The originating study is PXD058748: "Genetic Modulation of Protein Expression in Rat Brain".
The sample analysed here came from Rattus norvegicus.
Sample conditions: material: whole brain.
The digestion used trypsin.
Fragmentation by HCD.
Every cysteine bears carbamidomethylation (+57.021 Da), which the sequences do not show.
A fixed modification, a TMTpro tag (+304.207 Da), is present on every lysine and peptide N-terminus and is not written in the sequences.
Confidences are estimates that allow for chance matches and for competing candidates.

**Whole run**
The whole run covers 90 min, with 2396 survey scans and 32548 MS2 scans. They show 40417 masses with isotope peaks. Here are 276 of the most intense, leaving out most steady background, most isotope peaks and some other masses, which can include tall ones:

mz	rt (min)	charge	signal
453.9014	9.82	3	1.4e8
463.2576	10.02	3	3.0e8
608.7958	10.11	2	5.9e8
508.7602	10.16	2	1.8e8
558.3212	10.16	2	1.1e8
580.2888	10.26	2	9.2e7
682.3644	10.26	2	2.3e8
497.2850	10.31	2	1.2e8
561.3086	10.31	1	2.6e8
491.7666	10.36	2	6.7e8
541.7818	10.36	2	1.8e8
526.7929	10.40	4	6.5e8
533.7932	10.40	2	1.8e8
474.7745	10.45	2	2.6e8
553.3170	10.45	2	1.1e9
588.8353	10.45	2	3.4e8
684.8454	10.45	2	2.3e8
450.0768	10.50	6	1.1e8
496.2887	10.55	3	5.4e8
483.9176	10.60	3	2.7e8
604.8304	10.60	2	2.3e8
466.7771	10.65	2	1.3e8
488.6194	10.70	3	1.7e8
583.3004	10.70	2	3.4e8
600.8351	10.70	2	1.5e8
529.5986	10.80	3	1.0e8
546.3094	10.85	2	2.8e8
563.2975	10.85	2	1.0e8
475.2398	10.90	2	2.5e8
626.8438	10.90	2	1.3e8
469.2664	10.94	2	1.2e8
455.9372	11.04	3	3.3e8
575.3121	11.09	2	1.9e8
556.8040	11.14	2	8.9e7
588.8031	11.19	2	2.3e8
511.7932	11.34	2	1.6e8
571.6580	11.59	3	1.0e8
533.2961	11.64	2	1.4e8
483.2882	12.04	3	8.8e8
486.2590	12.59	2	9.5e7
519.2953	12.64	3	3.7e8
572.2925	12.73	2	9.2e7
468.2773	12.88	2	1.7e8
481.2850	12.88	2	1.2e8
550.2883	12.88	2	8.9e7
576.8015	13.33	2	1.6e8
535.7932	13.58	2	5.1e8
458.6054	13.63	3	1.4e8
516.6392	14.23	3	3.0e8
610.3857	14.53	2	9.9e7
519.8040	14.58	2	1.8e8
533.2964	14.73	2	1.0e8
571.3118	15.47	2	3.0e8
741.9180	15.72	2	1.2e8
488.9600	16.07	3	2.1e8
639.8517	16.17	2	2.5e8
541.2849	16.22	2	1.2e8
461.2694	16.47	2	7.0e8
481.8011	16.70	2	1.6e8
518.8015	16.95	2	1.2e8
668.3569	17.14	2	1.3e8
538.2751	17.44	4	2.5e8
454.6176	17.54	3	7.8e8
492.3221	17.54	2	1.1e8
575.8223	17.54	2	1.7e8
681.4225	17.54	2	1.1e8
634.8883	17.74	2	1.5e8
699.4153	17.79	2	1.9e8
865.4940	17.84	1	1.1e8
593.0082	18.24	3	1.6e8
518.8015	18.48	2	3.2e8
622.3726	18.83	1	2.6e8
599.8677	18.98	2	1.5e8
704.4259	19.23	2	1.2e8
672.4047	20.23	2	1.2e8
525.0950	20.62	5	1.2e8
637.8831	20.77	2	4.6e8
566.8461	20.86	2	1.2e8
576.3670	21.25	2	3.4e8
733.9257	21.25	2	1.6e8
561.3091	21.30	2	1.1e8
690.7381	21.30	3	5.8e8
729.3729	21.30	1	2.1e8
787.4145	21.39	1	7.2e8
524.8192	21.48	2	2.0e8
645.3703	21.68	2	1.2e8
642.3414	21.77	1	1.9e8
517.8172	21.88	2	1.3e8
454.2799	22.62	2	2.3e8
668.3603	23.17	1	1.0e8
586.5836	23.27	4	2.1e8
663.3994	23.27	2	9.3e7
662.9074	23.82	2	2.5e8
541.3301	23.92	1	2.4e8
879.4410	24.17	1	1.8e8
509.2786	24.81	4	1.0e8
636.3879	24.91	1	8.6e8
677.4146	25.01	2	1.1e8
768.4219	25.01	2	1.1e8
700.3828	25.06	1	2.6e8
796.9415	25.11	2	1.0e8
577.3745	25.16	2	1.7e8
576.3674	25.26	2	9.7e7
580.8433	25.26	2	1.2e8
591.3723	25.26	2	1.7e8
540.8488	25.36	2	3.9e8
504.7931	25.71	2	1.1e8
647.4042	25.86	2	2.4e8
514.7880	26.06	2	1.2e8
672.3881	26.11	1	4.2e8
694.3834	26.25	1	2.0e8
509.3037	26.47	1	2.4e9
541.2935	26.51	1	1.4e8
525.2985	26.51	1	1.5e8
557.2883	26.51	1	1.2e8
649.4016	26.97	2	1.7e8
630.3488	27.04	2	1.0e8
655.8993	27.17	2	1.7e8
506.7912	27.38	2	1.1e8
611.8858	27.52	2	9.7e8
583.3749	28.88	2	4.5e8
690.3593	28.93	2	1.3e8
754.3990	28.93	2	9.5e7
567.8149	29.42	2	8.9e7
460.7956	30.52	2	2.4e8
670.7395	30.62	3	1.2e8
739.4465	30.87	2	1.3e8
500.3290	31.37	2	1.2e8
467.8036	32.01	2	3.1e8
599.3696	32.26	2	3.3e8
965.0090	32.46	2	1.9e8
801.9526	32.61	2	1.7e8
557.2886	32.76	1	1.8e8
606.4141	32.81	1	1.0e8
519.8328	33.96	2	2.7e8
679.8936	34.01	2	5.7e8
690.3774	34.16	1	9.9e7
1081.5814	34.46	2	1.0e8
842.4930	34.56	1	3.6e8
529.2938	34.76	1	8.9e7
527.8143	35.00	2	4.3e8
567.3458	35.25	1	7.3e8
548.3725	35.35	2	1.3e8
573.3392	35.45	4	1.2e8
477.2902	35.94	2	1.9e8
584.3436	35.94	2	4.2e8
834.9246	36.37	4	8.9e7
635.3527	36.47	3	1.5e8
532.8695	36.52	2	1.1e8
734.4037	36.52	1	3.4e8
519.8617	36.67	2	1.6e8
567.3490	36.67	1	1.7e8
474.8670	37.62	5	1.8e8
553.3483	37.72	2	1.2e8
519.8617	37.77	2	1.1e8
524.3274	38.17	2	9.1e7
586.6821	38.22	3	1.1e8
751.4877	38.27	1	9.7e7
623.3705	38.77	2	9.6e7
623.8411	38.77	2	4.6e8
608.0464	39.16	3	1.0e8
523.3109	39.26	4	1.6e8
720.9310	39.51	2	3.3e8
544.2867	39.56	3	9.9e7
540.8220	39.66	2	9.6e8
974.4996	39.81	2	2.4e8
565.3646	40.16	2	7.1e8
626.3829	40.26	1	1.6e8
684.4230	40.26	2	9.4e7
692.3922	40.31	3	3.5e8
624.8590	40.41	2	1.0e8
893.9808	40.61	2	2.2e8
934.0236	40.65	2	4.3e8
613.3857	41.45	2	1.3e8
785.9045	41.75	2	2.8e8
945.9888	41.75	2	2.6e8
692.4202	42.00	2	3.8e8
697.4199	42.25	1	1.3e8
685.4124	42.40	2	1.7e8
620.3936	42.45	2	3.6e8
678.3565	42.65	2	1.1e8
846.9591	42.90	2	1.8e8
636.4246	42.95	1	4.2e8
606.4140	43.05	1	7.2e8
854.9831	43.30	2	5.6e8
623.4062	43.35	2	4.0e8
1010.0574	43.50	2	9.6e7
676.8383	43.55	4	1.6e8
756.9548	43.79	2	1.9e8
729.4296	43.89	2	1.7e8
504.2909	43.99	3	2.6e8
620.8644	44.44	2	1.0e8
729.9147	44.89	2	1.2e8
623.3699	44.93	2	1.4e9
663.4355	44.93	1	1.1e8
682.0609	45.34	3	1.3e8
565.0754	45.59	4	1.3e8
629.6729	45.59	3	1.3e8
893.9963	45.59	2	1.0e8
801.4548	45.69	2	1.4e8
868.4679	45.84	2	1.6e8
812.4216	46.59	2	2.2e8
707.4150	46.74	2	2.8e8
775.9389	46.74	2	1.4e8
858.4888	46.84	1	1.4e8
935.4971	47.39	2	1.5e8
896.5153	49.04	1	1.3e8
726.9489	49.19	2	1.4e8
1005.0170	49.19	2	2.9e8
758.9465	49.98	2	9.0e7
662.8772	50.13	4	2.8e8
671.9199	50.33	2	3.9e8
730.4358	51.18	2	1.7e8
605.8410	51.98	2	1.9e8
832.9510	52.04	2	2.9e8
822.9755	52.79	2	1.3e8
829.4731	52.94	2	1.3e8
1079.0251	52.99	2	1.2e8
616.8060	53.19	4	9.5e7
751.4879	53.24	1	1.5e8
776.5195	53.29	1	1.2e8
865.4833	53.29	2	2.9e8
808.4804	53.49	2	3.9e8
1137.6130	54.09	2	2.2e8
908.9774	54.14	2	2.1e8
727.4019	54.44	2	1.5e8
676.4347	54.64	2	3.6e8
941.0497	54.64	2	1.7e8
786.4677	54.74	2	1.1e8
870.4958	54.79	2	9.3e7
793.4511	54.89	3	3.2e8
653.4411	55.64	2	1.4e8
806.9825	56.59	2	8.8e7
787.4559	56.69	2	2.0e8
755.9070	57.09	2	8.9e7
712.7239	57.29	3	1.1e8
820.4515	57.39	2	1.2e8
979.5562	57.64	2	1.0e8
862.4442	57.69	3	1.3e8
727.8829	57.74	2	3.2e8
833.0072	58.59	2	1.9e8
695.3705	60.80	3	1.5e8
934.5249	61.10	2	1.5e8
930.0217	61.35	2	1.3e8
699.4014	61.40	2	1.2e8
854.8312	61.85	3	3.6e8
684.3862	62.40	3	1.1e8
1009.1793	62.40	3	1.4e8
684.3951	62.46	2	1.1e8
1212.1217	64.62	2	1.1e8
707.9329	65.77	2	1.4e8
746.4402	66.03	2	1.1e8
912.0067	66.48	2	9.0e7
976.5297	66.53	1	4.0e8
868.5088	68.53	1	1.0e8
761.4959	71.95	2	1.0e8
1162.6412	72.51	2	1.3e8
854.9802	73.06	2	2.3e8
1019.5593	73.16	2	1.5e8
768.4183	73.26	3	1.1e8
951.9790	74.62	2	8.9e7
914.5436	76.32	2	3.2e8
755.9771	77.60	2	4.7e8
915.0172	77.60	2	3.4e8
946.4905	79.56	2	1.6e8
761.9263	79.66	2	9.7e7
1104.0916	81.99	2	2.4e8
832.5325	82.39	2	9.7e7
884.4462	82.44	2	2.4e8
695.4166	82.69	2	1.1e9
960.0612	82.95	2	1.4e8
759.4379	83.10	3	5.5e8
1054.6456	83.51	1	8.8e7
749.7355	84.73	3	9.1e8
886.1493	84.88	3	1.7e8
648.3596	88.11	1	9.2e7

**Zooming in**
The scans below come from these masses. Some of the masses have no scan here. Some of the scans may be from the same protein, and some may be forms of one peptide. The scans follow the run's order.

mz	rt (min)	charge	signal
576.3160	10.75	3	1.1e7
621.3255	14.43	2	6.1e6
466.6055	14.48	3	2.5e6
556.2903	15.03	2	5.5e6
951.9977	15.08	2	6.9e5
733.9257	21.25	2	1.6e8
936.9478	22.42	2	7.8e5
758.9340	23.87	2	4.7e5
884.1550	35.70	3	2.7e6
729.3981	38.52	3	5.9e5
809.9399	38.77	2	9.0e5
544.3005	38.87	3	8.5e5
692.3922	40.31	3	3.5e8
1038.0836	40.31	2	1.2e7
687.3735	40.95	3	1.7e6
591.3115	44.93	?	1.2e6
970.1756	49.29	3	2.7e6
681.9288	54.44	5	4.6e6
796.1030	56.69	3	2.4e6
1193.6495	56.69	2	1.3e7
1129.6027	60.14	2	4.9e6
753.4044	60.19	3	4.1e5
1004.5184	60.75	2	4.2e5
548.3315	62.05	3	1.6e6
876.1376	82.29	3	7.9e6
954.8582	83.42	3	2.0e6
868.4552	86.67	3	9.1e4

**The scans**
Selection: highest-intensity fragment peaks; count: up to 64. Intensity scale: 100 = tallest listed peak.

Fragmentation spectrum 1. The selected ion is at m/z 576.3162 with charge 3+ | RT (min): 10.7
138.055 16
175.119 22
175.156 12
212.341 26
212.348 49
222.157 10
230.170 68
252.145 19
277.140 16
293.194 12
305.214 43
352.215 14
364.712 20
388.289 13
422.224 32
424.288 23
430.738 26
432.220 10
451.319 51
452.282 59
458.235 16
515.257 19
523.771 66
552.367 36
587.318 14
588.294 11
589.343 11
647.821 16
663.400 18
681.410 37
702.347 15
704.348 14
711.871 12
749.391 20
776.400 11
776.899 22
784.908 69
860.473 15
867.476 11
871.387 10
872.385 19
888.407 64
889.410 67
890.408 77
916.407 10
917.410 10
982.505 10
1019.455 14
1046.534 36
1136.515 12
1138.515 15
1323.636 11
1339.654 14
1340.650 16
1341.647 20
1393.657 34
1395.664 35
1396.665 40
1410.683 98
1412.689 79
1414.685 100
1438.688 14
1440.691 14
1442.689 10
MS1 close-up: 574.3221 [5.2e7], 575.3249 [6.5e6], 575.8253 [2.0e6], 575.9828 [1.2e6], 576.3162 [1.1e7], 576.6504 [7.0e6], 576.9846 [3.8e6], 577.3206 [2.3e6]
Ranked matches: {"FHRDADETK": "very strong, 99%"}
What each peak is: y1 = 451.319 | y2 = 552.367 | y3 = 681.410 | y5 = 867.476 | y6 = 982.505 | b1 = 452.282 | b2 = 589.343 | b4 = 860.473 | b4(2+) = 430.738 | b6 = 1046.534 | b6(2+) = 523.771 | b7(2+) = 588.294 | y3-H2O = 663.400 | b3-NH3(2+) = 364.712 | b4-NH3(2+) = 422.224 | b6-NH3(2+) = 515.257 | a1 = 424.288 | intact tag = 305.214

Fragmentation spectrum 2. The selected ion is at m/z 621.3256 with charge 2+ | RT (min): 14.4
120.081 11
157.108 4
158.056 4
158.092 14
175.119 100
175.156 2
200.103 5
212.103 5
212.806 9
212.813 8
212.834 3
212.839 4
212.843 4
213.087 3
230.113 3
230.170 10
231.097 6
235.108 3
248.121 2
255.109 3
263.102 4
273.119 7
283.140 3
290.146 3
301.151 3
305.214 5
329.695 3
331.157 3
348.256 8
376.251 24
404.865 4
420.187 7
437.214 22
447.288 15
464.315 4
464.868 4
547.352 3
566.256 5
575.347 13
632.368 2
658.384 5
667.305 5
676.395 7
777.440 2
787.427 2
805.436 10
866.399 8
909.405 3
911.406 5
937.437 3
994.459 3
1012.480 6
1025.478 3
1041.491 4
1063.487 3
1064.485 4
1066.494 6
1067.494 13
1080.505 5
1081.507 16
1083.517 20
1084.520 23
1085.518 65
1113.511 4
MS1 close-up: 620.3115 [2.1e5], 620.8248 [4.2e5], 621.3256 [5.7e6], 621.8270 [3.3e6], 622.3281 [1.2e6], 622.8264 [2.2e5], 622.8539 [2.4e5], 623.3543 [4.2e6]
Ranked matches: {"AAQTEFDR": "very strong, 99%"}
What each peak is: y1 = 175.119 | y2 = 290.146 | y3 = 437.214 | y4 = 566.256 | y5 = 667.305 | y7 = 866.399 | b1 = 376.251 | b2 = 447.288 | b3 = 575.347 | b4 = 676.395 | b5 = 805.436 | y1-H2O = 157.108 | y1-NH3 = 158.092 | y2-NH3 = 273.119 | y3-NH3 = 420.187 | b4-H2O = 658.384 | b5-H2O = 787.427 | a1 = 348.256 | a3 = 547.352 | a5 = 777.440 | int(AQ) = 200.103 | int(QT-H2O) = 212.103 | int(TE-H2O) = 213.087 | int(QT) = 230.113 | int(TE) = 231.097 | int(FD-CO) = 235.108 | int(FD) = 263.102 | int(AQT-H2O) = 283.140 | int(AQT) = 301.151 | imm F = 120.081 | intact tag = 305.214

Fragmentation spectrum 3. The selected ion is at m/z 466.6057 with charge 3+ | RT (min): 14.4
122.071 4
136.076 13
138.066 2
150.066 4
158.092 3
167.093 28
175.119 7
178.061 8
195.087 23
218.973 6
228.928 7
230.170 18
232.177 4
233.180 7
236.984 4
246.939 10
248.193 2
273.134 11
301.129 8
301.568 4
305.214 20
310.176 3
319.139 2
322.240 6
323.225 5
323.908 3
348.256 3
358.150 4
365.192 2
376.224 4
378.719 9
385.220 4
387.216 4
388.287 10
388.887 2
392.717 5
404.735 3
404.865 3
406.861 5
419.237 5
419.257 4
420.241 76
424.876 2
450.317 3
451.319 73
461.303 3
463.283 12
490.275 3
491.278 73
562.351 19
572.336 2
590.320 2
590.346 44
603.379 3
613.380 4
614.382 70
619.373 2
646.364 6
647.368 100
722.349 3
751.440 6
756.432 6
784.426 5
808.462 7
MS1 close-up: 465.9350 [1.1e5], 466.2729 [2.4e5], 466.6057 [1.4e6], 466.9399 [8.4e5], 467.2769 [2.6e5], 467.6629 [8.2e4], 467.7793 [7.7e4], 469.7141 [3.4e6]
Ranked matches: {"DAVGHYK": "very strong, 99%"}
What each peak is: y1 = 451.319 | y2 = 614.382 | y3 = 751.440 | y3(2+) = 376.224 | y4 = 808.462 | y4(2+) = 404.735 | b1 = 420.241 | b2 = 491.278 | b3 = 590.346 | b4 = 647.368 | b5 = 784.426 | b5(2+) = 392.717 | b3-H2O = 572.336 | a2 = 463.283 | a3 = 562.351 | a4 = 619.373 | a5 = 756.432 | int(GH-CO) = 167.093 | int(GH) = 195.087 | int(HY-CO) = 273.134 | int(HY) = 301.129 | int(GHY) = 358.150 | int(AVGH) = 365.192 | imm Y = 136.076 | intact tag = 305.214

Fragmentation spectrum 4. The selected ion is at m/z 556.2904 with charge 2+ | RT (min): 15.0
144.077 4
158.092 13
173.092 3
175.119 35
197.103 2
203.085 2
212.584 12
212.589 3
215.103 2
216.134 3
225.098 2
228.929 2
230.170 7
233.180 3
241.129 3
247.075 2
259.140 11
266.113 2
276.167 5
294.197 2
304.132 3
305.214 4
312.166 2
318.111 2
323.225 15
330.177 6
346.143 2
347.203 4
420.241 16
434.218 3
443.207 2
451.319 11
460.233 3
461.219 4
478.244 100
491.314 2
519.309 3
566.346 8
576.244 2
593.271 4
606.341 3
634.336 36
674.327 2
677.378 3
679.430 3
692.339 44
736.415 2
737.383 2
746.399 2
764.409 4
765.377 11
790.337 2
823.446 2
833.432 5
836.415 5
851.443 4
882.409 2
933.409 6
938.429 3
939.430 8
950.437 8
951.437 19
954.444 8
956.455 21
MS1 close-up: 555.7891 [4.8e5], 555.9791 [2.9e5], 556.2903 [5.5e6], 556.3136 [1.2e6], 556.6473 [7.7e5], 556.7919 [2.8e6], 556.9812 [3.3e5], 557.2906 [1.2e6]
Ranked matches: {"DVDMATR": "very strong, 99%"}
What each peak is: y1 = 175.119 | y2 = 276.167 | y3 = 347.203 | y4 = 478.244 | y5 = 593.271 | y6 = 692.339 | b1 = 420.241 | b2 = 519.309 | b3 = 634.336 | b4 = 765.377 | b5 = 836.415 | y1-NH3 = 158.092 | y2-NH3 = 259.140 | y3-NH3 = 330.177 | y4-H2O = 460.233 | y4-NH3 = 461.219 | y5-NH3 = 576.244 | y6-H2O = 674.327 | a2 = 491.314 | a3 = 606.341 | a4 = 737.383 | int(AT) = 173.092 | int(MA) = 203.085 | int(VD) = 215.103 | int(DM) = 247.075 | int(MAT) = 304.132 | int(DMA) = 318.111 | int(VDM) = 346.143 | intact tag = 305.214

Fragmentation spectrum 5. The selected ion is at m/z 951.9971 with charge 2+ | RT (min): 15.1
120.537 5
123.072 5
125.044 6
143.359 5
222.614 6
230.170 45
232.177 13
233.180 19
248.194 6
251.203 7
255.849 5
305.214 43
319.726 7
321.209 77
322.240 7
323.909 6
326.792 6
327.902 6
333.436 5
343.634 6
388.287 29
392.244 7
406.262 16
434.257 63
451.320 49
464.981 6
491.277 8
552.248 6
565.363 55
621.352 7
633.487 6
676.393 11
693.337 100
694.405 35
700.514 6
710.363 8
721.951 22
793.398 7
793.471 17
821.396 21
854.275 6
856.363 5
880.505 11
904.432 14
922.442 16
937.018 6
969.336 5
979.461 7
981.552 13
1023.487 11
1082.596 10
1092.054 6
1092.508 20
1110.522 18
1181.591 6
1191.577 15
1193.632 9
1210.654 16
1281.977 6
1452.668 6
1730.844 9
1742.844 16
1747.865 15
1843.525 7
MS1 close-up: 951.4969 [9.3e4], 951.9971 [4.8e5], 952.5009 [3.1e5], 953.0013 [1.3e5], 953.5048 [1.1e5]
Ranked matches: {"EGSDQTTSVENK": "very strong, 99%"}
What each peak is: y1 = 451.320 | y2 = 565.363 | y3 = 694.405 | y4 = 793.471 | y5 = 880.505 | y6 = 981.552 | y7 = 1082.596 | y8 = 1210.654 | b1 = 434.257 | b2 = 491.277 | b4 = 693.337 | b5 = 821.396 | b6 = 922.442 | b7 = 1023.487 | b8 = 1110.522 | b11 = 1452.668 | y3-H2O = 676.393 | y8-NH3 = 1193.632 | b6-H2O = 904.432 | b8-H2O = 1092.508 | b9-H2O = 1191.577 | a1 = 406.262 | a5 = 793.398 | intact tag = 305.214

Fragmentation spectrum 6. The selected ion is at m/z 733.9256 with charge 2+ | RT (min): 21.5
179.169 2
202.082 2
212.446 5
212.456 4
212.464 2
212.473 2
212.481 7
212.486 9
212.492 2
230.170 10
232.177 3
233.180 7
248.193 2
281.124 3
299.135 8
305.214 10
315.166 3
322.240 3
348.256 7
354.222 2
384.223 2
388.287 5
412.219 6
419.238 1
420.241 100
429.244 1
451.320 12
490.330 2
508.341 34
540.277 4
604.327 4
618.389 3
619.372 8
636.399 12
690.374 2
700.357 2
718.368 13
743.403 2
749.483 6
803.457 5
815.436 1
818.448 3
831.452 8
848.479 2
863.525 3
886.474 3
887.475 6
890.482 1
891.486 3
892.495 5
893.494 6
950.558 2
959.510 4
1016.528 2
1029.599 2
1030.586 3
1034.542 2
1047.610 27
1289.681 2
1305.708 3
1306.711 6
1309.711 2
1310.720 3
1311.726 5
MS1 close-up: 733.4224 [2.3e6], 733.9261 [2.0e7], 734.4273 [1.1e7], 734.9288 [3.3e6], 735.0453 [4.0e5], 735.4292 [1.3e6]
Ranked matches: {"DPSNLQGK": "very strong, 99%"}
What each peak is: y1 = 451.320 | y2 = 508.341 | y3 = 636.399 | y4 = 749.483 | y5 = 863.525 | y6 = 950.558 | y7 = 1047.610 | b1 = 420.241 | b3 = 604.327 | b4 = 718.368 | b5 = 831.452 | b6 = 959.510 | b7 = 1016.528 | y2-H2O = 490.330 | y3-H2O = 618.389 | y3-NH3 = 619.372 | y7-H2O = 1029.599 | y7-NH3 = 1030.586 | b4-H2O = 700.357 | a4 = 690.374 | a5 = 803.457 | int(SN) = 202.082 | int(PSN-H2O) = 281.124 | int(PSN) = 299.135 | int(SNL) = 315.166 | int(PSNL) = 412.219 | int(PSNLQ) = 540.277 | intact tag = 305.214

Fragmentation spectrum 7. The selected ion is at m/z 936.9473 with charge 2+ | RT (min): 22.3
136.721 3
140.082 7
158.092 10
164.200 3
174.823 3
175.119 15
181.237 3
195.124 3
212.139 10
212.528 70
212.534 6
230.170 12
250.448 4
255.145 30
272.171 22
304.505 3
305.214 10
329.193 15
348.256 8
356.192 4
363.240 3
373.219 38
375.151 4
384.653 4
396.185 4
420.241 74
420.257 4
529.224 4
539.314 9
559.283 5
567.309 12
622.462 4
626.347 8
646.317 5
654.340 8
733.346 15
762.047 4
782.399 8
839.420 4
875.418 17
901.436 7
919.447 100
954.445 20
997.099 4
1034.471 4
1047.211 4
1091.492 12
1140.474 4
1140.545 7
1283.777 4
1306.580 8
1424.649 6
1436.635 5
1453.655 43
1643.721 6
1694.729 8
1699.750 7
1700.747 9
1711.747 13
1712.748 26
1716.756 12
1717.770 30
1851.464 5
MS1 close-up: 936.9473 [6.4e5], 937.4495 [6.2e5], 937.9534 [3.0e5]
Ranked matches: {"DFSQGDSVSSGETPR": "very strong, 99%"}
What each peak is: y1 = 175.119 | y2 = 272.171 | y3 = 373.219 | y5 = 559.283 | y6 = 646.317 | y7 = 733.346 | y9 = 919.447 | y10 = 1034.471 | y11 = 1091.492 | y13 = 1306.580 | y14 = 1453.655 | b1 = 420.241 | b2 = 567.309 | b3 = 654.340 | b4 = 782.399 | b5 = 839.420 | b6 = 954.445 | b8 = 1140.545 | y1-NH3 = 158.092 | y2-NH3 = 255.145 | y3-NH3 = 356.192 | y9-H2O = 901.436 | y14-NH3 = 1436.635 | a2 = 539.314 | a3 = 626.347 | int(SGET) = 375.151 | intact tag = 305.214

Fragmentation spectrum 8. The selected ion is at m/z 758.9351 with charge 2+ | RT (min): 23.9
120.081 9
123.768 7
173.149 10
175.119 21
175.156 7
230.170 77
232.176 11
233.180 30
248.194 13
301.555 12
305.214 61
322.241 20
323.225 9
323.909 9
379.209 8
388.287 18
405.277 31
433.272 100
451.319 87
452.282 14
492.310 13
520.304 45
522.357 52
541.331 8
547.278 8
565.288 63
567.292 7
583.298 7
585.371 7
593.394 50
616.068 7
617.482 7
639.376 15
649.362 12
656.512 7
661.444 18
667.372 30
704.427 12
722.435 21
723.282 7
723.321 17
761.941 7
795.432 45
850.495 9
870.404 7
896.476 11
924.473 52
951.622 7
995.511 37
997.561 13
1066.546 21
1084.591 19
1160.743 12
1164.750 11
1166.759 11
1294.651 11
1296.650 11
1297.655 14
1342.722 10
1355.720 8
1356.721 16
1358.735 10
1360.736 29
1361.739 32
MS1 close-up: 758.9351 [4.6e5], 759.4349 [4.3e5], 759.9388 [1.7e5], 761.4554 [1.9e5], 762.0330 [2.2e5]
Ranked matches: {"QSFQEAAK": "very strong, 99%"}
What each peak is: y1 = 451.319 | y2 = 522.357 | y3 = 593.394 | y4 = 722.435 | y5 = 850.495 | y6 = 997.561 | y7 = 1084.591 | b1 = 433.272 | b2 = 520.304 | b3 = 667.372 | b4 = 795.432 | b5 = 924.473 | b6 = 995.511 | b7 = 1066.546 | y4-H2O = 704.427 | b3-H2O = 649.362 | a1 = 405.277 | a2 = 492.310 | a3 = 639.376 | a5 = 896.476 | imm F = 120.081 | intact tag = 305.214

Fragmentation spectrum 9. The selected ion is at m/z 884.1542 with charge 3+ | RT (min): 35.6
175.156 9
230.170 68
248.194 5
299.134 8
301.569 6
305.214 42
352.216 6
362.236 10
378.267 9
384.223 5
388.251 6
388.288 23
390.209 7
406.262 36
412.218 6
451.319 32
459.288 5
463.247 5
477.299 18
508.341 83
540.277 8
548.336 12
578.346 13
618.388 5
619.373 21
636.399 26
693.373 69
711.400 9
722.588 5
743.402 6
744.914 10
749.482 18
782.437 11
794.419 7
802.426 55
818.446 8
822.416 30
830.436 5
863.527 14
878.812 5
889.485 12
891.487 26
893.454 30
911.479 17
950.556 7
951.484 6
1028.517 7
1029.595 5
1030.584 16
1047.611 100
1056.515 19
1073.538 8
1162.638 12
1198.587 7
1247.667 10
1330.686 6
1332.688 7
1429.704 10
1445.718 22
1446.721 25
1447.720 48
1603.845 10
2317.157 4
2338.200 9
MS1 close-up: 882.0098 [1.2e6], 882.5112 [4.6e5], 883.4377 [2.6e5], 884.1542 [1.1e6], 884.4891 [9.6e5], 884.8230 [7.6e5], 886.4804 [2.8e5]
Compared with scan 6, the neutral mass is about 1183.60 Da heavier. Recurring here: scan 6's y1, y2, y3, y4, y5, y6 and y7. Moved by the same mass: that scan's b1 to 1603.845 (b9 here).
Ranked matches: {"TATDEAYKDPSNLQGK": "very strong, 99%"}
What each peak is: y1 = 451.319 | y2 = 508.341 | y3 = 636.399 | y4 = 749.482 | y5 = 863.527 | y6 = 950.556 | y7 = 1047.611 | y8 = 1162.638 | b1 = 406.262 | b2 = 477.299 | b3 = 578.346 | b4 = 693.373 | b5 = 822.416 | b6 = 893.454 | b7 = 1056.515 | b8(2+) = 744.914 | b9 = 1603.845 | b9(2+) = 802.426 | b12(2+) = 951.484 | y3-H2O = 618.388 | y3-NH3 = 619.373 | y7-H2O = 1029.595 | y7-NH3 = 1030.584 | b2-H2O = 459.288 | a1 = 378.267 | a5 = 794.419 | a7 = 1028.517 | int(PSN) = 299.134 | int(PSNL) = 412.218 | int(PSNLQ) = 540.277 | int(KD) = 548.336 | int(YKD) = 711.400 | int(AYKD) = 782.437 | intact tag = 305.214

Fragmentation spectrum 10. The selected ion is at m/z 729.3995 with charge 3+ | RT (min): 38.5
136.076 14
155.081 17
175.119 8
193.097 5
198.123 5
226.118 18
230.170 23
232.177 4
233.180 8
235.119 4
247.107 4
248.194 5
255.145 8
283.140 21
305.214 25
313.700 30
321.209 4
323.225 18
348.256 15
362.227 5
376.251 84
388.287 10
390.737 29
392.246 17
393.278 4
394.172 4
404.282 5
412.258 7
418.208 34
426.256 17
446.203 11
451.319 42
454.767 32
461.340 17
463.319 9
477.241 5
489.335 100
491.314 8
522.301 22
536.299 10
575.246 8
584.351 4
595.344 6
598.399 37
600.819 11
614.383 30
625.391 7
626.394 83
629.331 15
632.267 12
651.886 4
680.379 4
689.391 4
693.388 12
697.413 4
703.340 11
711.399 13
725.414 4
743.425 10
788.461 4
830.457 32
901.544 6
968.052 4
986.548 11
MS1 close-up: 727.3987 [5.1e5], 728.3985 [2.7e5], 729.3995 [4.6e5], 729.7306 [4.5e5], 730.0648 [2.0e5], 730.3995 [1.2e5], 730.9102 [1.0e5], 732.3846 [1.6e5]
Ranked matches: {"AIHPGAGYEGVSEYK": "strong, 90%"}
What each peak is: y1 = 451.319 | y2 = 614.383 | y3 = 743.425 | y4 = 830.457 | y6 = 986.548 | b1 = 376.251 | b2 = 489.335 | b3 = 626.394 | b3(2+) = 313.700 | b4(2+) = 362.227 | b5(2+) = 390.737 | b6(2+) = 426.256 | b7(2+) = 454.767 | b8(2+) = 536.299 | b9(2+) = 600.819 | b10(2+) = 629.331 | y3-H2O = 725.414 | a1 = 348.256 | a2 = 461.340 | a3 = 598.399 | int(PG) = 155.081 | int(PGA) = 226.118 | int(HP) = 235.119 | int(PGAG) = 283.140 | int(PGAGY) = 446.203 | int(PGAGYE) = 575.246 | imm Y = 136.076 | intact tag = 305.214

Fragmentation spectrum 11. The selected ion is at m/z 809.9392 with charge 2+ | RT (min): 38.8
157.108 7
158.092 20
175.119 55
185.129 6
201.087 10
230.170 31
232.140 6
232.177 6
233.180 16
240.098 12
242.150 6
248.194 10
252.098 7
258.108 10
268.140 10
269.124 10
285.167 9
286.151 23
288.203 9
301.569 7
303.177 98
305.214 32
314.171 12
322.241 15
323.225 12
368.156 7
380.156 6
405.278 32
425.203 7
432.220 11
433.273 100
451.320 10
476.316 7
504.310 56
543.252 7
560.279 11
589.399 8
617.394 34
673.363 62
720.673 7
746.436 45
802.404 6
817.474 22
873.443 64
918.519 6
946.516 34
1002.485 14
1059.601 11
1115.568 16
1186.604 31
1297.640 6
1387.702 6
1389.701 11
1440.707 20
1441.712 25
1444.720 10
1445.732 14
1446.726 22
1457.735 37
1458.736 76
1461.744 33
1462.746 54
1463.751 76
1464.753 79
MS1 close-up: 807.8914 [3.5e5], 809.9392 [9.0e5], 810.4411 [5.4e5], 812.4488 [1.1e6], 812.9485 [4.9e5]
Ranked matches: {"QALEAELQEQR": "very strong, 99%"}
What each peak is: y1 = 175.119 | y2 = 303.177 | y3 = 432.220 | y4 = 560.279 | y5 = 673.363 | y6 = 802.404 | y7 = 873.443 | y8 = 1002.485 | y9 = 1115.568 | y10 = 1186.604 | b1 = 433.273 | b2 = 504.310 | b3 = 617.394 | b4 = 746.436 | b5 = 817.474 | b6 = 946.516 | b7 = 1059.601 | y1-H2O = 157.108 | y1-NH3 = 158.092 | y2-H2O = 285.167 | y2-NH3 = 286.151 | y4-NH3 = 543.252 | a1 = 405.278 | a2 = 476.316 | a3 = 589.399 | a6 = 918.519 | int(AL) = 185.129 | int(EA) = 201.087 | int(QE-H2O) = 240.098 | int(LQ) = 242.150 | int(QE) = 258.108 | int(ALE) = 314.171 | intact tag = 305.214

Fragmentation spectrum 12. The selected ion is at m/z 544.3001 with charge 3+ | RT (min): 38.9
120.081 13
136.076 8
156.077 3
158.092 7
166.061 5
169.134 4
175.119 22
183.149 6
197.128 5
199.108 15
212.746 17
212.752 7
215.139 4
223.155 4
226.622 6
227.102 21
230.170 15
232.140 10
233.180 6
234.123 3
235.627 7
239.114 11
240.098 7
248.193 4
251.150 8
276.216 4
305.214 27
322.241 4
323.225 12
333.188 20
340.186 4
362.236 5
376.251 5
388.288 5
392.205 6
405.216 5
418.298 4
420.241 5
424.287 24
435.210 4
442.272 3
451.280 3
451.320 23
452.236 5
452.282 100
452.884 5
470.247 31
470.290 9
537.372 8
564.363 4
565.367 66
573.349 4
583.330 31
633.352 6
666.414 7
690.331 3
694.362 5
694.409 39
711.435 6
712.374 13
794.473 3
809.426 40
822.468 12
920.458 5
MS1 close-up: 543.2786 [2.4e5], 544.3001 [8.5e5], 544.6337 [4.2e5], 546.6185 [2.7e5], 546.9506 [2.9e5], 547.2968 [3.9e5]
Ranked matches: {"FLEQPEIHTGR": "very strong, 99%"}
What each peak is: y1 = 175.119 | y2 = 232.140 | y3 = 333.188 | y4 = 470.247 | y4(2+) = 235.627 | y5 = 583.330 | y6 = 712.374 | y7 = 809.426 | y7(2+) = 405.216 | b1 = 452.282 | b2 = 565.367 | b3 = 694.409 | b4 = 822.468 | y1-NH3 = 158.092 | y4-H2O = 452.236 | y4-H2O(2+) = 226.622 | y6-H2O = 694.362 | y8-NH3 = 920.458 | a1 = 424.287 | a2 = 537.372 | a3 = 666.414 | a4 = 794.473 | int(PE-CO) = 199.108 | int(IH-CO) = 223.155 | int(PE) = 227.102 | int(HT) = 239.114 | int(IH) = 251.150 | int(PEI) = 340.186 | imm F = 120.081 | intact tag = 305.214

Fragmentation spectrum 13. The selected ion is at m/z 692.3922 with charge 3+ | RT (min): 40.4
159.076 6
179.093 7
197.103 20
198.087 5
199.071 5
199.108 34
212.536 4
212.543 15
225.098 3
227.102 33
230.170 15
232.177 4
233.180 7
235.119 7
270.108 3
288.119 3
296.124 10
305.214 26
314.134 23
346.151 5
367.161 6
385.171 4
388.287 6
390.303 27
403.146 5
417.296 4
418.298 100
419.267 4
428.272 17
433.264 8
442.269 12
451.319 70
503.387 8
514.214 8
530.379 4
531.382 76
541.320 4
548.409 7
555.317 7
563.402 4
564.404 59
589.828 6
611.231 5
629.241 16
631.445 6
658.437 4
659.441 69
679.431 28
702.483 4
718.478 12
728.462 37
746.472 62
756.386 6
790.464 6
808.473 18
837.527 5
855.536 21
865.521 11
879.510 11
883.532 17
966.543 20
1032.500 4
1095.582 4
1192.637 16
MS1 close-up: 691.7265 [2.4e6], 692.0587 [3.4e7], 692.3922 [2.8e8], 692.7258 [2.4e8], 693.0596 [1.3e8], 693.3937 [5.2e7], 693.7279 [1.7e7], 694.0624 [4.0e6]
Ranked matches: {"LIQSHPESAEDLK": "very strong, 99%"}
What each peak is: y1 = 451.319 | y2 = 564.404 | y3 = 679.431 | y4 = 808.473 | y5 = 879.510 | y6 = 966.543 | y7 = 1095.582 | y8 = 1192.637 | b1 = 418.298 | b2 = 531.382 | b3 = 659.441 | b4 = 746.472 | b5 = 883.532 | b5(2+) = 442.269 | b7(2+) = 555.317 | b11(2+) = 756.386 | y4-H2O = 790.464 | b4-H2O = 728.462 | b5-H2O = 865.521 | b5-H2O(2+) = 433.264 | b8-H2O(2+) = 589.828 | a1 = 390.303 | a2 = 503.387 | a3 = 631.445 | a4 = 718.478 | a5 = 855.536 | int(SA) = 159.076 | int(SH-CO) = 197.103 | int(PE-CO) = 199.108 | int(SH) = 225.098 | int(PE) = 227.102 | int(HP) = 235.119 | int(ESA-H2O) = 270.108 | int(ESA) = 288.119 | int(PES-H2O) = 296.124 | int(PES) = 314.134 | int(PESA) = 385.171 | int(SAED) = 403.146 | int(PESAE) = 514.214 | int(PESAED) = 629.241 | intact tag = 305.214

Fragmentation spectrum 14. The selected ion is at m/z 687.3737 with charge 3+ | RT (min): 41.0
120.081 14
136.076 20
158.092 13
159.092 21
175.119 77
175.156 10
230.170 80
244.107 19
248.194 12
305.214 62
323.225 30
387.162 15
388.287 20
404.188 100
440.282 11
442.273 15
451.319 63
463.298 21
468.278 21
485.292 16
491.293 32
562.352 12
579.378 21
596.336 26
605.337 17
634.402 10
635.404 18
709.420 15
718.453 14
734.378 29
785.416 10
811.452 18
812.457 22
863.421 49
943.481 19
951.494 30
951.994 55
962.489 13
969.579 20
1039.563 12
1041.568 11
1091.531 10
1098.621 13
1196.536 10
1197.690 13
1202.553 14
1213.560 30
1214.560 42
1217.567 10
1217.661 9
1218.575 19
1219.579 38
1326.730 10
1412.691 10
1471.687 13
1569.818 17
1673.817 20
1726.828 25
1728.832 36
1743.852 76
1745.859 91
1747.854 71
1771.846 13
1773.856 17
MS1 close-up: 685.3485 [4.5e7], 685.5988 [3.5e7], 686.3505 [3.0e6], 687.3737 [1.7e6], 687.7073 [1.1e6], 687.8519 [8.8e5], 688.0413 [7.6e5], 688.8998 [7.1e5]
Ranked matches: {"WNEEVEAYRQK": "very strong, 99%"}
What each peak is: y1 = 451.319 | y2 = 579.378 | y5 = 969.579 | y5(2+) = 485.292 | y6 = 1098.621 | y7 = 1197.690 | y8 = 1326.730 | y10 = 1569.818 | y10(2+) = 785.416 | b1 = 491.293 | b2 = 605.337 | b3 = 734.378 | b4 = 863.421 | b5 = 962.489 | b6 = 1091.531 | y2-NH3 = 562.352 | y3-NH3 = 718.453 | a1 = 463.298 | imm Y = 136.076 | imm W = 159.092 | intact tag = 305.214

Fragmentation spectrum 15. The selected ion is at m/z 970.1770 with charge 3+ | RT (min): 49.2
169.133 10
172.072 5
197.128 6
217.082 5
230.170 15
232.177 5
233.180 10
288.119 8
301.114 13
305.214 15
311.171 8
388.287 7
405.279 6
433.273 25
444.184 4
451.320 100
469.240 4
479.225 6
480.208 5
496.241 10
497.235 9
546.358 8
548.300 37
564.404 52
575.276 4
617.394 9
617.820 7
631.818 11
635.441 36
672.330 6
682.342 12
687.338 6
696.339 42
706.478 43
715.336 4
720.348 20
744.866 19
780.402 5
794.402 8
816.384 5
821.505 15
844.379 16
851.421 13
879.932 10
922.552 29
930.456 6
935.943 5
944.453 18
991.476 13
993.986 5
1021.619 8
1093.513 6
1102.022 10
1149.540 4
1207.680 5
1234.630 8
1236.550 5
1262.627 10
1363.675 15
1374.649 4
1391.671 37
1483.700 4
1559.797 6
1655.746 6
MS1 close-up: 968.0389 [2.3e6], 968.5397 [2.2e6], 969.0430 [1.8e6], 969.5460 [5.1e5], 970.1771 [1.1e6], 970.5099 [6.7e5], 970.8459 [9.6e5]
Ranked matches: {"QDGDRDSALEPVNGEVTDAALK": "very strong, 99%"}
What each peak is: y1 = 451.320 | y2 = 564.404 | y3 = 635.441 | y4 = 706.478 | y5 = 821.505 | y6 = 922.552 | y7 = 1021.619 | y9 = 1207.680 | b1 = 433.273 | b2 = 548.300 | b4 = 720.348 | b6 = 991.476 | b6(2+) = 496.241 | b8 = 1149.540 | b8(2+) = 575.276 | b9 = 1262.627 | b9(2+) = 631.818 | b10 = 1391.671 | b10(2+) = 696.339 | b11(2+) = 744.866 | b12(2+) = 794.402 | b13(2+) = 851.421 | b14(2+) = 879.932 | b15(2+) = 944.453 | b16(2+) = 993.986 | b18(2+) = 1102.022 | b10-NH3 = 1374.649 | b10-H2O(2+) = 687.338 | b15-NH3(2+) = 935.943 | b18-NH3(2+) = 1093.513 | a1 = 405.279 | a9 = 1234.630 | a10 = 1363.675 | int(PV-CO) = 169.133 | int(NG) = 172.072 | int(PV) = 197.128 | int(TD) = 217.082 | int(TDA) = 288.119 | int(NGE) = 301.114 | int(PVN) = 311.171 | int(DGDR) = 444.184 | int(PVNGE) = 497.235 | intact tag = 305.214

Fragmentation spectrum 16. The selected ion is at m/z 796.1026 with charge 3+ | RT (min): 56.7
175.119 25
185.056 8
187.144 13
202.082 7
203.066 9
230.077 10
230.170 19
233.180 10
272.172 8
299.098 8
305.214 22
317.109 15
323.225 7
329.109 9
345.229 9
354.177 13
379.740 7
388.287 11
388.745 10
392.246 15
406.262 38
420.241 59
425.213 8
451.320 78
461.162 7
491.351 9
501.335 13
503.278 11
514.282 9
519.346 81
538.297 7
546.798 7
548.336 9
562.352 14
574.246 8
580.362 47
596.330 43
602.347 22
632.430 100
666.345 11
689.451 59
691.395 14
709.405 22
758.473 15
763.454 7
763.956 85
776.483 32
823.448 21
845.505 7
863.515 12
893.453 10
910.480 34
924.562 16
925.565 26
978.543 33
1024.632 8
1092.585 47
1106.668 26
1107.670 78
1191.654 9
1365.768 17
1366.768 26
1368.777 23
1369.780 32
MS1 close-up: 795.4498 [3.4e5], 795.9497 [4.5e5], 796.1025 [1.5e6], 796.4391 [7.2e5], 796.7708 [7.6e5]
Ranked matches: {"TILGSSDNVATLSNEEK": "very strong, 99%"}
What each peak is: y1 = 451.320 | y2 = 580.362 | y3 = 709.405 | y4 = 823.448 | y5 = 910.480 | b1 = 406.262 | b2 = 519.346 | b3 = 632.430 | b4 = 689.451 | b5 = 776.483 | b6 = 863.515 | b7 = 978.543 | b8 = 1092.585 | b9 = 1191.654 | y2-H2O = 562.352 | y3-H2O = 691.395 | y5-NH3 = 893.453 | y6-H2O(2+) = 503.278 | b2-H2O = 501.335 | b5-H2O = 758.473 | b6-H2O = 845.505 | a2 = 491.351 | int(SD-H2O) = 185.056 | int(SN) = 202.082 | int(SD) = 203.066 | int(DN) = 230.077 | int(SDN-H2O) = 299.098 | int(SDN) = 317.109 | intact tag = 305.214

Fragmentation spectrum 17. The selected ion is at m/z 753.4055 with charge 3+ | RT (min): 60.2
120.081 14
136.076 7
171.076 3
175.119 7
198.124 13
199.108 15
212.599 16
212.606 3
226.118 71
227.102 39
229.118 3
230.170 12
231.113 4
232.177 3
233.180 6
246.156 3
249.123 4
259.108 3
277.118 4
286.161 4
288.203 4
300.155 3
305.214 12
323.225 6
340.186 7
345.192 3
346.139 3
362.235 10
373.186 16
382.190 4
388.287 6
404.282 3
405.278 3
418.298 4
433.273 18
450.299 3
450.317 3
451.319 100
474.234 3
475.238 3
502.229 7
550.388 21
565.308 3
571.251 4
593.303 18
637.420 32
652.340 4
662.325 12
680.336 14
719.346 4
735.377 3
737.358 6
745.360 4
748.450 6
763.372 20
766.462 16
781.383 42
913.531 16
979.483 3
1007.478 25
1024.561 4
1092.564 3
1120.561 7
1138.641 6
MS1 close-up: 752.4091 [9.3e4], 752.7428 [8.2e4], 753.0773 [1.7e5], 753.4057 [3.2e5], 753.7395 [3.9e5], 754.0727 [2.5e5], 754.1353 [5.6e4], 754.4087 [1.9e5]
Ranked matches: {"GACSTPELPQFESVK": "very strong, 99%"}
What each peak is: y1 = 451.319 | y2 = 550.388 | y3 = 637.420 | y4 = 766.462 | y5 = 913.531 | y7 = 1138.641 | b1 = 362.235 | b2 = 433.273 | b3 = 593.303 | b4 = 680.336 | b5 = 781.383 | b7 = 1007.478 | b8 = 1120.561 | y4-H2O = 748.450 | y6-NH3 = 1024.561 | b4-H2O = 662.325 | b5-H2O = 763.372 | a2 = 405.278 | a3 = 565.308 | a4 = 652.340 | a7 = 979.483 | a8 = 1092.564 | int(PQ-CO) = 198.124 | int(TP) = 199.108 | int(PQ) = 226.118 | int(PE) = 227.102 | int(FE-CO) = 249.123 | int(FE-H2O) = 259.108 | int(FE) = 277.118 | int(PEL) = 340.186 | int(PQF) = 373.186 | int(PQFE) = 502.229 | imm F = 120.081 | intact tag = 305.214

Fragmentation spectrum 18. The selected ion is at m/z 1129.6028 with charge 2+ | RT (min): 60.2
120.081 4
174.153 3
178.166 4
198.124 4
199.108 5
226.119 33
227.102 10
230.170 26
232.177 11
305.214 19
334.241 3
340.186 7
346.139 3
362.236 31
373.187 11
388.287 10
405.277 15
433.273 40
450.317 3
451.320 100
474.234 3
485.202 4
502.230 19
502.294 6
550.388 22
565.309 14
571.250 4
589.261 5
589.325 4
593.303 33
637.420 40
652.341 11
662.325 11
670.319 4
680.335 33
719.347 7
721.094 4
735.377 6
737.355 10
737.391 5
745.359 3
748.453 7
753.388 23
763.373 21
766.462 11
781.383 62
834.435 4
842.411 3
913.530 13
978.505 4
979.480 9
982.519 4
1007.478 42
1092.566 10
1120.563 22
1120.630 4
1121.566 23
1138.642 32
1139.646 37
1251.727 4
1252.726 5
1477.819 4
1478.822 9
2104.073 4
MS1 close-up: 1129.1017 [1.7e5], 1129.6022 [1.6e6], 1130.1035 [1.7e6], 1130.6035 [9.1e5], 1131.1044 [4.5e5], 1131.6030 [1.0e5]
The same neutral mass as scan 17, at another charge and at about the same time. The peaks in common include scan 17's b7, b8, y1, y2, y3, y4, y5 and y7.
Ranked matches: {"GACSTPELPQFESVK": "very strong, 99%"}
What each peak is: y1 = 451.320 | y2 = 550.388 | y3 = 637.420 | y4 = 766.462 | y5 = 913.530 | y7 = 1138.642 | y8 = 1251.727 | y10 = 1477.819 | b1 = 362.236 | b2 = 433.273 | b3 = 593.303 | b4 = 680.335 | b5 = 781.383 | b7 = 1007.478 | b8 = 1120.563 | y4-H2O = 748.453 | y7-H2O = 1120.630 | b4-H2O = 662.325 | b5-H2O = 763.373 | a1 = 334.241 | a2 = 405.277 | a3 = 565.309 | a4 = 652.341 | a5 = 753.388 | a7 = 979.480 | a8 = 1092.566 | int(PQ-CO) = 198.124 | int(TP) = 199.108 | int(PQ) = 226.119 | int(PE) = 227.102 | int(PEL) = 340.186 | int(PQF) = 373.187 | int(PQFE) = 502.230 | int(PQFES) = 589.261 | imm F = 120.081 | intact tag = 305.214 | b8 isotope = 1121.566 | y7 isotope = 1139.646 | y8 isotope = 1252.726

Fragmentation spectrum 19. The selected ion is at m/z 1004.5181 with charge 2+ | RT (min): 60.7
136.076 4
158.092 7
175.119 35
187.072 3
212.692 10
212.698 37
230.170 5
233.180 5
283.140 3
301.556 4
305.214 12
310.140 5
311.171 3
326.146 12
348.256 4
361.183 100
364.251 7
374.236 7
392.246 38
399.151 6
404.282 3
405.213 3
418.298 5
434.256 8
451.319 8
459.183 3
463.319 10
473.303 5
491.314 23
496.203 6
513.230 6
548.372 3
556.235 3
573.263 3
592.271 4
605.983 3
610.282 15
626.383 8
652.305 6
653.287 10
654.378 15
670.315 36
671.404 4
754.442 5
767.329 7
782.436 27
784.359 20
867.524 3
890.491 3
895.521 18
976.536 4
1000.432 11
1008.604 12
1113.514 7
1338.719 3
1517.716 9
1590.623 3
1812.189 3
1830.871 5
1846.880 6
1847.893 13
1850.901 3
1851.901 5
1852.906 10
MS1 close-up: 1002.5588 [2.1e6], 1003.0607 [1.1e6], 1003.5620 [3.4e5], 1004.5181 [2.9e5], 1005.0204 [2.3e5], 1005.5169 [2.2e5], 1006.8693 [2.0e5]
Ranked matches: {"SVYQLLSENPPDGER": "very strong, 99%"}
What each peak is: y1 = 175.119 | y3 = 361.183 | y5 = 573.263 | y6 = 670.315 | y7 = 784.359 | y9 = 1000.432 | y10 = 1113.514 | y13 = 1517.716 | b1 = 392.246 | b2 = 491.314 | b3 = 654.378 | b4 = 782.436 | b5 = 895.521 | b6 = 1008.604 | b9 = 1338.719 | y1-NH3 = 158.092 | y4-NH3 = 459.183 | y5-NH3 = 556.235 | y6-H2O = 652.305 | y6-NH3 = 653.287 | y7-NH3 = 767.329 | b2-H2O = 473.303 | a1 = 364.251 | a2 = 463.319 | a3 = 626.383 | a4 = 754.442 | a5 = 867.524 | int(GE) = 187.072 | int(PPD) = 310.140 | int(PDGE) = 399.151 | int(YQL) = 405.213 | int(PPDGE) = 496.203 | imm Y = 136.076 | intact tag = 305.214

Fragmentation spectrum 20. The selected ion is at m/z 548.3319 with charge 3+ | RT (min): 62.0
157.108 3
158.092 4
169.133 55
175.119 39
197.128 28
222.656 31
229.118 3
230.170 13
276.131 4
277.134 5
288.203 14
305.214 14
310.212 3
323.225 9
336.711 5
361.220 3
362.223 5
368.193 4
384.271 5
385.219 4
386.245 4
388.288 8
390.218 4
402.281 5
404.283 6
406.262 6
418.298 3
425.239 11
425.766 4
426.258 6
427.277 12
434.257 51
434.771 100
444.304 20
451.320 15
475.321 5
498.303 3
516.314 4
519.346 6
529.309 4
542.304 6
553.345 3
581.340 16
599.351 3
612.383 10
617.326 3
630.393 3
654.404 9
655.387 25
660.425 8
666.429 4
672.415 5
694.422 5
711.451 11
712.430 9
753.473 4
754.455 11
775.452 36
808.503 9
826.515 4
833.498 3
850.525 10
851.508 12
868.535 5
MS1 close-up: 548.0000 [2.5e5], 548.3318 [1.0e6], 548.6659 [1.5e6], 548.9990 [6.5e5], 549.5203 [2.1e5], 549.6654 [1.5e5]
Ranked matches: {"EIIDPVLDRIR": "very strong, 99%"}
What each peak is: y1 = 175.119 | y2 = 288.203 | y3 = 444.304 | y3(2+) = 222.656 | y5 = 672.415 | y5(2+) = 336.711 | y6(2+) = 386.245 | y7 = 868.535 | y7(2+) = 434.771 | b1 = 434.257 | b3 = 660.425 | b4 = 775.452 | y1-H2O = 157.108 | y1-NH3 = 158.092 | y3-NH3 = 427.277 | y4-NH3 = 542.304 | y5-H2O = 654.404 | y5-NH3 = 655.387 | y6-H2O = 753.473 | y6-NH3 = 754.455 | y7-H2O = 850.525 | y7-NH3 = 851.508 | y7-H2O(2+) = 425.766 | y7-NH3(2+) = 426.258 | a1 = 406.262 | a2 = 519.346 | int(PV-CO) = 169.133 | int(PV) = 197.128 | int(ID) = 229.118 | int(PVL) = 310.212 | int(LDR) = 385.219 | int(IDPV) = 425.239 | int(LDRI) = 498.303 | int(PVLDR) = 581.340 | int(PVLDRI) = 694.422 | intact tag = 305.214

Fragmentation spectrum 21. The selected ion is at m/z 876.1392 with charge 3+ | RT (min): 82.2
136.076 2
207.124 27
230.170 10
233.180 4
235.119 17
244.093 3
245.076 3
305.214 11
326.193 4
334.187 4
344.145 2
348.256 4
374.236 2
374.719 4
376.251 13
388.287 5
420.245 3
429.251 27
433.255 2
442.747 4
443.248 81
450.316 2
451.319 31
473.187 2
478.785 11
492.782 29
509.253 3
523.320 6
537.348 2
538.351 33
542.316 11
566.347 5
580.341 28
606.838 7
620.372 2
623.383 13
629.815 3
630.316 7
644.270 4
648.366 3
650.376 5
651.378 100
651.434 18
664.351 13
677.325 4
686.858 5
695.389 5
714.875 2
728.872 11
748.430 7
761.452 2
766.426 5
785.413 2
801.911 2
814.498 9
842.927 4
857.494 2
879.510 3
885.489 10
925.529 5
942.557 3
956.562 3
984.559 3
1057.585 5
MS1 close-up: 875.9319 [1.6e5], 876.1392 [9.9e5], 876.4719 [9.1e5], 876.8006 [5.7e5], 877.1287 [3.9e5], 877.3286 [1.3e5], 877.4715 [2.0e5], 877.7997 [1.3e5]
Ranked matches: {"AFGAPHVVEDEIDQYLSK": "very strong, 99%"}
What each peak is: y1 = 451.319 | y2 = 538.351 | y3 = 651.434 | y4 = 814.498 | y5 = 942.557 | y6 = 1057.585 | b1 = 376.251 | b2 = 523.320 | b3 = 580.341 | b4 = 651.378 | b5 = 748.430 | b6 = 885.489 | b6(2+) = 443.248 | b7 = 984.559 | b7(2+) = 492.782 | b8(2+) = 542.316 | b9(2+) = 606.838 | b10(2+) = 664.351 | b11(2+) = 728.872 | b12(2+) = 785.413 | b13(2+) = 842.927 | y5-NH3 = 925.529 | a1 = 348.256 | a4 = 623.383 | a6 = 857.494 | a7 = 956.562 | int(PH-CO) = 207.124 | int(PH) = 235.119 | int(DQ) = 244.093 | int(ED) = 245.076 | int(PHV) = 334.187 | int(VED) = 344.145 | int(PHVV) = 433.255 | int(VEDE) = 473.187 | int(PHVVED) = 677.325 | imm Y = 136.076 | intact tag = 305.214

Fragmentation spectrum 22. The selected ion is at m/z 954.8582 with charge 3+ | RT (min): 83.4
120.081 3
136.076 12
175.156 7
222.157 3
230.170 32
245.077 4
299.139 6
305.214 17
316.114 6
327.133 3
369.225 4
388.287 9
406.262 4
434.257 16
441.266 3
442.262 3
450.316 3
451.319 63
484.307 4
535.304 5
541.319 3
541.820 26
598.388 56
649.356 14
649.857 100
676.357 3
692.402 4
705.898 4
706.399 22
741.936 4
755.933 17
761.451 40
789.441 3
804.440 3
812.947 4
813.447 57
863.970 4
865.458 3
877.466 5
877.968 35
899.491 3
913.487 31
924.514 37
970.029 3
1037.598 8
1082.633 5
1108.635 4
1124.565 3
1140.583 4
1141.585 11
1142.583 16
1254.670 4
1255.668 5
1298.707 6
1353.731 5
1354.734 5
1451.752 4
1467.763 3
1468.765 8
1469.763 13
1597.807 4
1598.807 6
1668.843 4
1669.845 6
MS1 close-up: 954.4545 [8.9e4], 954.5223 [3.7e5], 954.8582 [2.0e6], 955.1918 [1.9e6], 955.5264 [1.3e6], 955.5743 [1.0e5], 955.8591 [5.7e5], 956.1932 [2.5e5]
Ranked matches: {"ETKDTDIVDEAIYYFK": "very strong, 99%"}
What each peak is: y1 = 451.319 | y2 = 598.388 | y3 = 761.451 | y4 = 924.514 | y5 = 1037.598 | y6 = 1108.635 | b1 = 434.257 | b2 = 535.304 | b3(2+) = 484.307 | b4 = 1082.633 | b4(2+) = 541.820 | b6 = 1298.707 | b6(2+) = 649.857 | b7(2+) = 706.399 | b8(2+) = 755.933 | b9(2+) = 813.447 | b10(2+) = 877.968 | b11(2+) = 913.487 | b12(2+) = 970.029 | b9-H2O(2+) = 804.440 | a1 = 406.262 | int(DE) = 245.077 | int(YY-CO) = 299.139 | int(DEA) = 316.114 | int(YY) = 327.133 | imm F = 120.081 | imm Y = 136.076 | intact tag = 305.214

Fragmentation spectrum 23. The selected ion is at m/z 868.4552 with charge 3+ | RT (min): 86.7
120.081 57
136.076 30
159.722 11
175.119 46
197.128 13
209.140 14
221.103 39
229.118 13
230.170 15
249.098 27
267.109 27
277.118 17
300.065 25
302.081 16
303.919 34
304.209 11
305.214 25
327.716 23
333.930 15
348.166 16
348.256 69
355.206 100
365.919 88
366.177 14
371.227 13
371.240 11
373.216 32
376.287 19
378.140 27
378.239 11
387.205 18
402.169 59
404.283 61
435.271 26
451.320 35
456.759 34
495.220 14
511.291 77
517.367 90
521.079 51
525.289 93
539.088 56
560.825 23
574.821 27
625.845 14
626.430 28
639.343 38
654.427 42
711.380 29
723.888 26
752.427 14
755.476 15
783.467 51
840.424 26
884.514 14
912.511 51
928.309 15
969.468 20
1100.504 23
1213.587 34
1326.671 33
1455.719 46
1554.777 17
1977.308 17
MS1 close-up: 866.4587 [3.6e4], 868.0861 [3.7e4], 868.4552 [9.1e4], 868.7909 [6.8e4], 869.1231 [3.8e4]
Ranked matches: {"VLHEEHVELLMEEFEFLR": "very strong, 99%"}
What each peak is: y1 = 175.119 | y3 = 435.271 | y5 = 711.380 | y6 = 840.424 | y7 = 969.468 | y8 = 1100.504 | y9 = 1213.587 | y10 = 1326.671 | y11 = 1455.719 | y12 = 1554.777 | b1 = 404.283 | b2 = 517.367 | b3 = 654.427 | b3(2+) = 327.716 | b4 = 783.467 | b5 = 912.511 | b5(2+) = 456.759 | b6(2+) = 525.289 | b7(2+) = 574.821 | b8(2+) = 639.343 | b10(2+) = 752.427 | a1 = 376.287 | a3 = 626.430 | a4 = 755.476 | a5 = 884.514 | int(VE) = 229.118 | int(HE-H2O) = 249.098 | int(HE) = 267.109 | int(EF) = 277.118 | int(EHV-H2O) = 348.166 | int(EHV) = 366.177 | int(EEHV) = 495.220 | imm F = 120.081 | intact tag = 305.214

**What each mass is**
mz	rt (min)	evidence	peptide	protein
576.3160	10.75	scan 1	FHRDADETK	Sptan1
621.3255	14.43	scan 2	AAQTEFDR	Sh3glb2
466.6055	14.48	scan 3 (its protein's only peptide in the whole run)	DAVGHYK	Arhgef18 (rests on one peptide)
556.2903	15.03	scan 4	DVDMATR	Trio
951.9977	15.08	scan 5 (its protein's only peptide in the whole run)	EGSDQTTSVENK	Phf3 (rests on one peptide)
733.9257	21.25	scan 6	DPSNLQGK	Sptan1
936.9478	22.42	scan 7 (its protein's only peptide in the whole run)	DFSQGDSVSSGETPR	Rpap3 (rests on one peptide)
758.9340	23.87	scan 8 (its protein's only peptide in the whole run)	QSFQEAAK	Rit2 (rests on one peptide)
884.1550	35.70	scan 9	TATDEAYKDPSNLQGK	Sptan1
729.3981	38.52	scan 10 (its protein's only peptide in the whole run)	AIHPGAGYEGVSEYK	Dock5 (rests on one peptide)
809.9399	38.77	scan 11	QALEAELQEQR	Golga4
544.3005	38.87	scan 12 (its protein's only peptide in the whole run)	FLEQPEIHTGR	Slc30a6 (rests on one peptide)
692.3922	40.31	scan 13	LIQSHPESAEDLK	Sptan1
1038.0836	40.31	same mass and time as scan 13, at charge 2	LIQSHPESAEDLK	Sptan1
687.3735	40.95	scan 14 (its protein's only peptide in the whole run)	WNEEVEAYRQK	Apoa1 (rests on one peptide)
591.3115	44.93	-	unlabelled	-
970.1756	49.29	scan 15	QDGDRDSALEPVNGEVTDAALK	Fam169a
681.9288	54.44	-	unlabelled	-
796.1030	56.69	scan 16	TILGSSDNVATLSNEEK	Fam169a
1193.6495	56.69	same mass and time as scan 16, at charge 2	TILGSSDNVATLSNEEK	Fam169a
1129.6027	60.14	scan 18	GACSTPELPQFESVK	Epb41l1
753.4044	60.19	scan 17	GACSTPELPQFESVK	Epb41l1
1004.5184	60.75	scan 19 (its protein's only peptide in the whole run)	SVYQLLSENPPDGER	Thoc1 (rests on one peptide)
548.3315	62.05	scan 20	EIIDPVLDRIR	Tuba4a
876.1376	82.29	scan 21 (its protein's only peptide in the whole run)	AFGAPHVVEDEIDQYLSK	Nploc4 (rests on one peptide)
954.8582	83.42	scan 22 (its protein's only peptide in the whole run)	ETKDTDIVDEAIYYFK	Arpc3 (rests on one peptide)
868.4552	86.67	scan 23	VLHEEHVELLMEEFEFLR	Blvra

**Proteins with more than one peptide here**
- Scans 1, 6, 9 and 13: 4 peptides of Spectrin alpha chain, non-erythrocytic 1 (Sptan1, P16086). These scans cover residues 595-610, 1238-1246 and 1299-1311 of its 2472 residues.
- Scans 15 and 16: 2 peptides of Family with sequence similarity 169, member A (Fam169a, A0A8I6G2A6). These scans cover residues 417-438 and 520-536 of its 666 residues.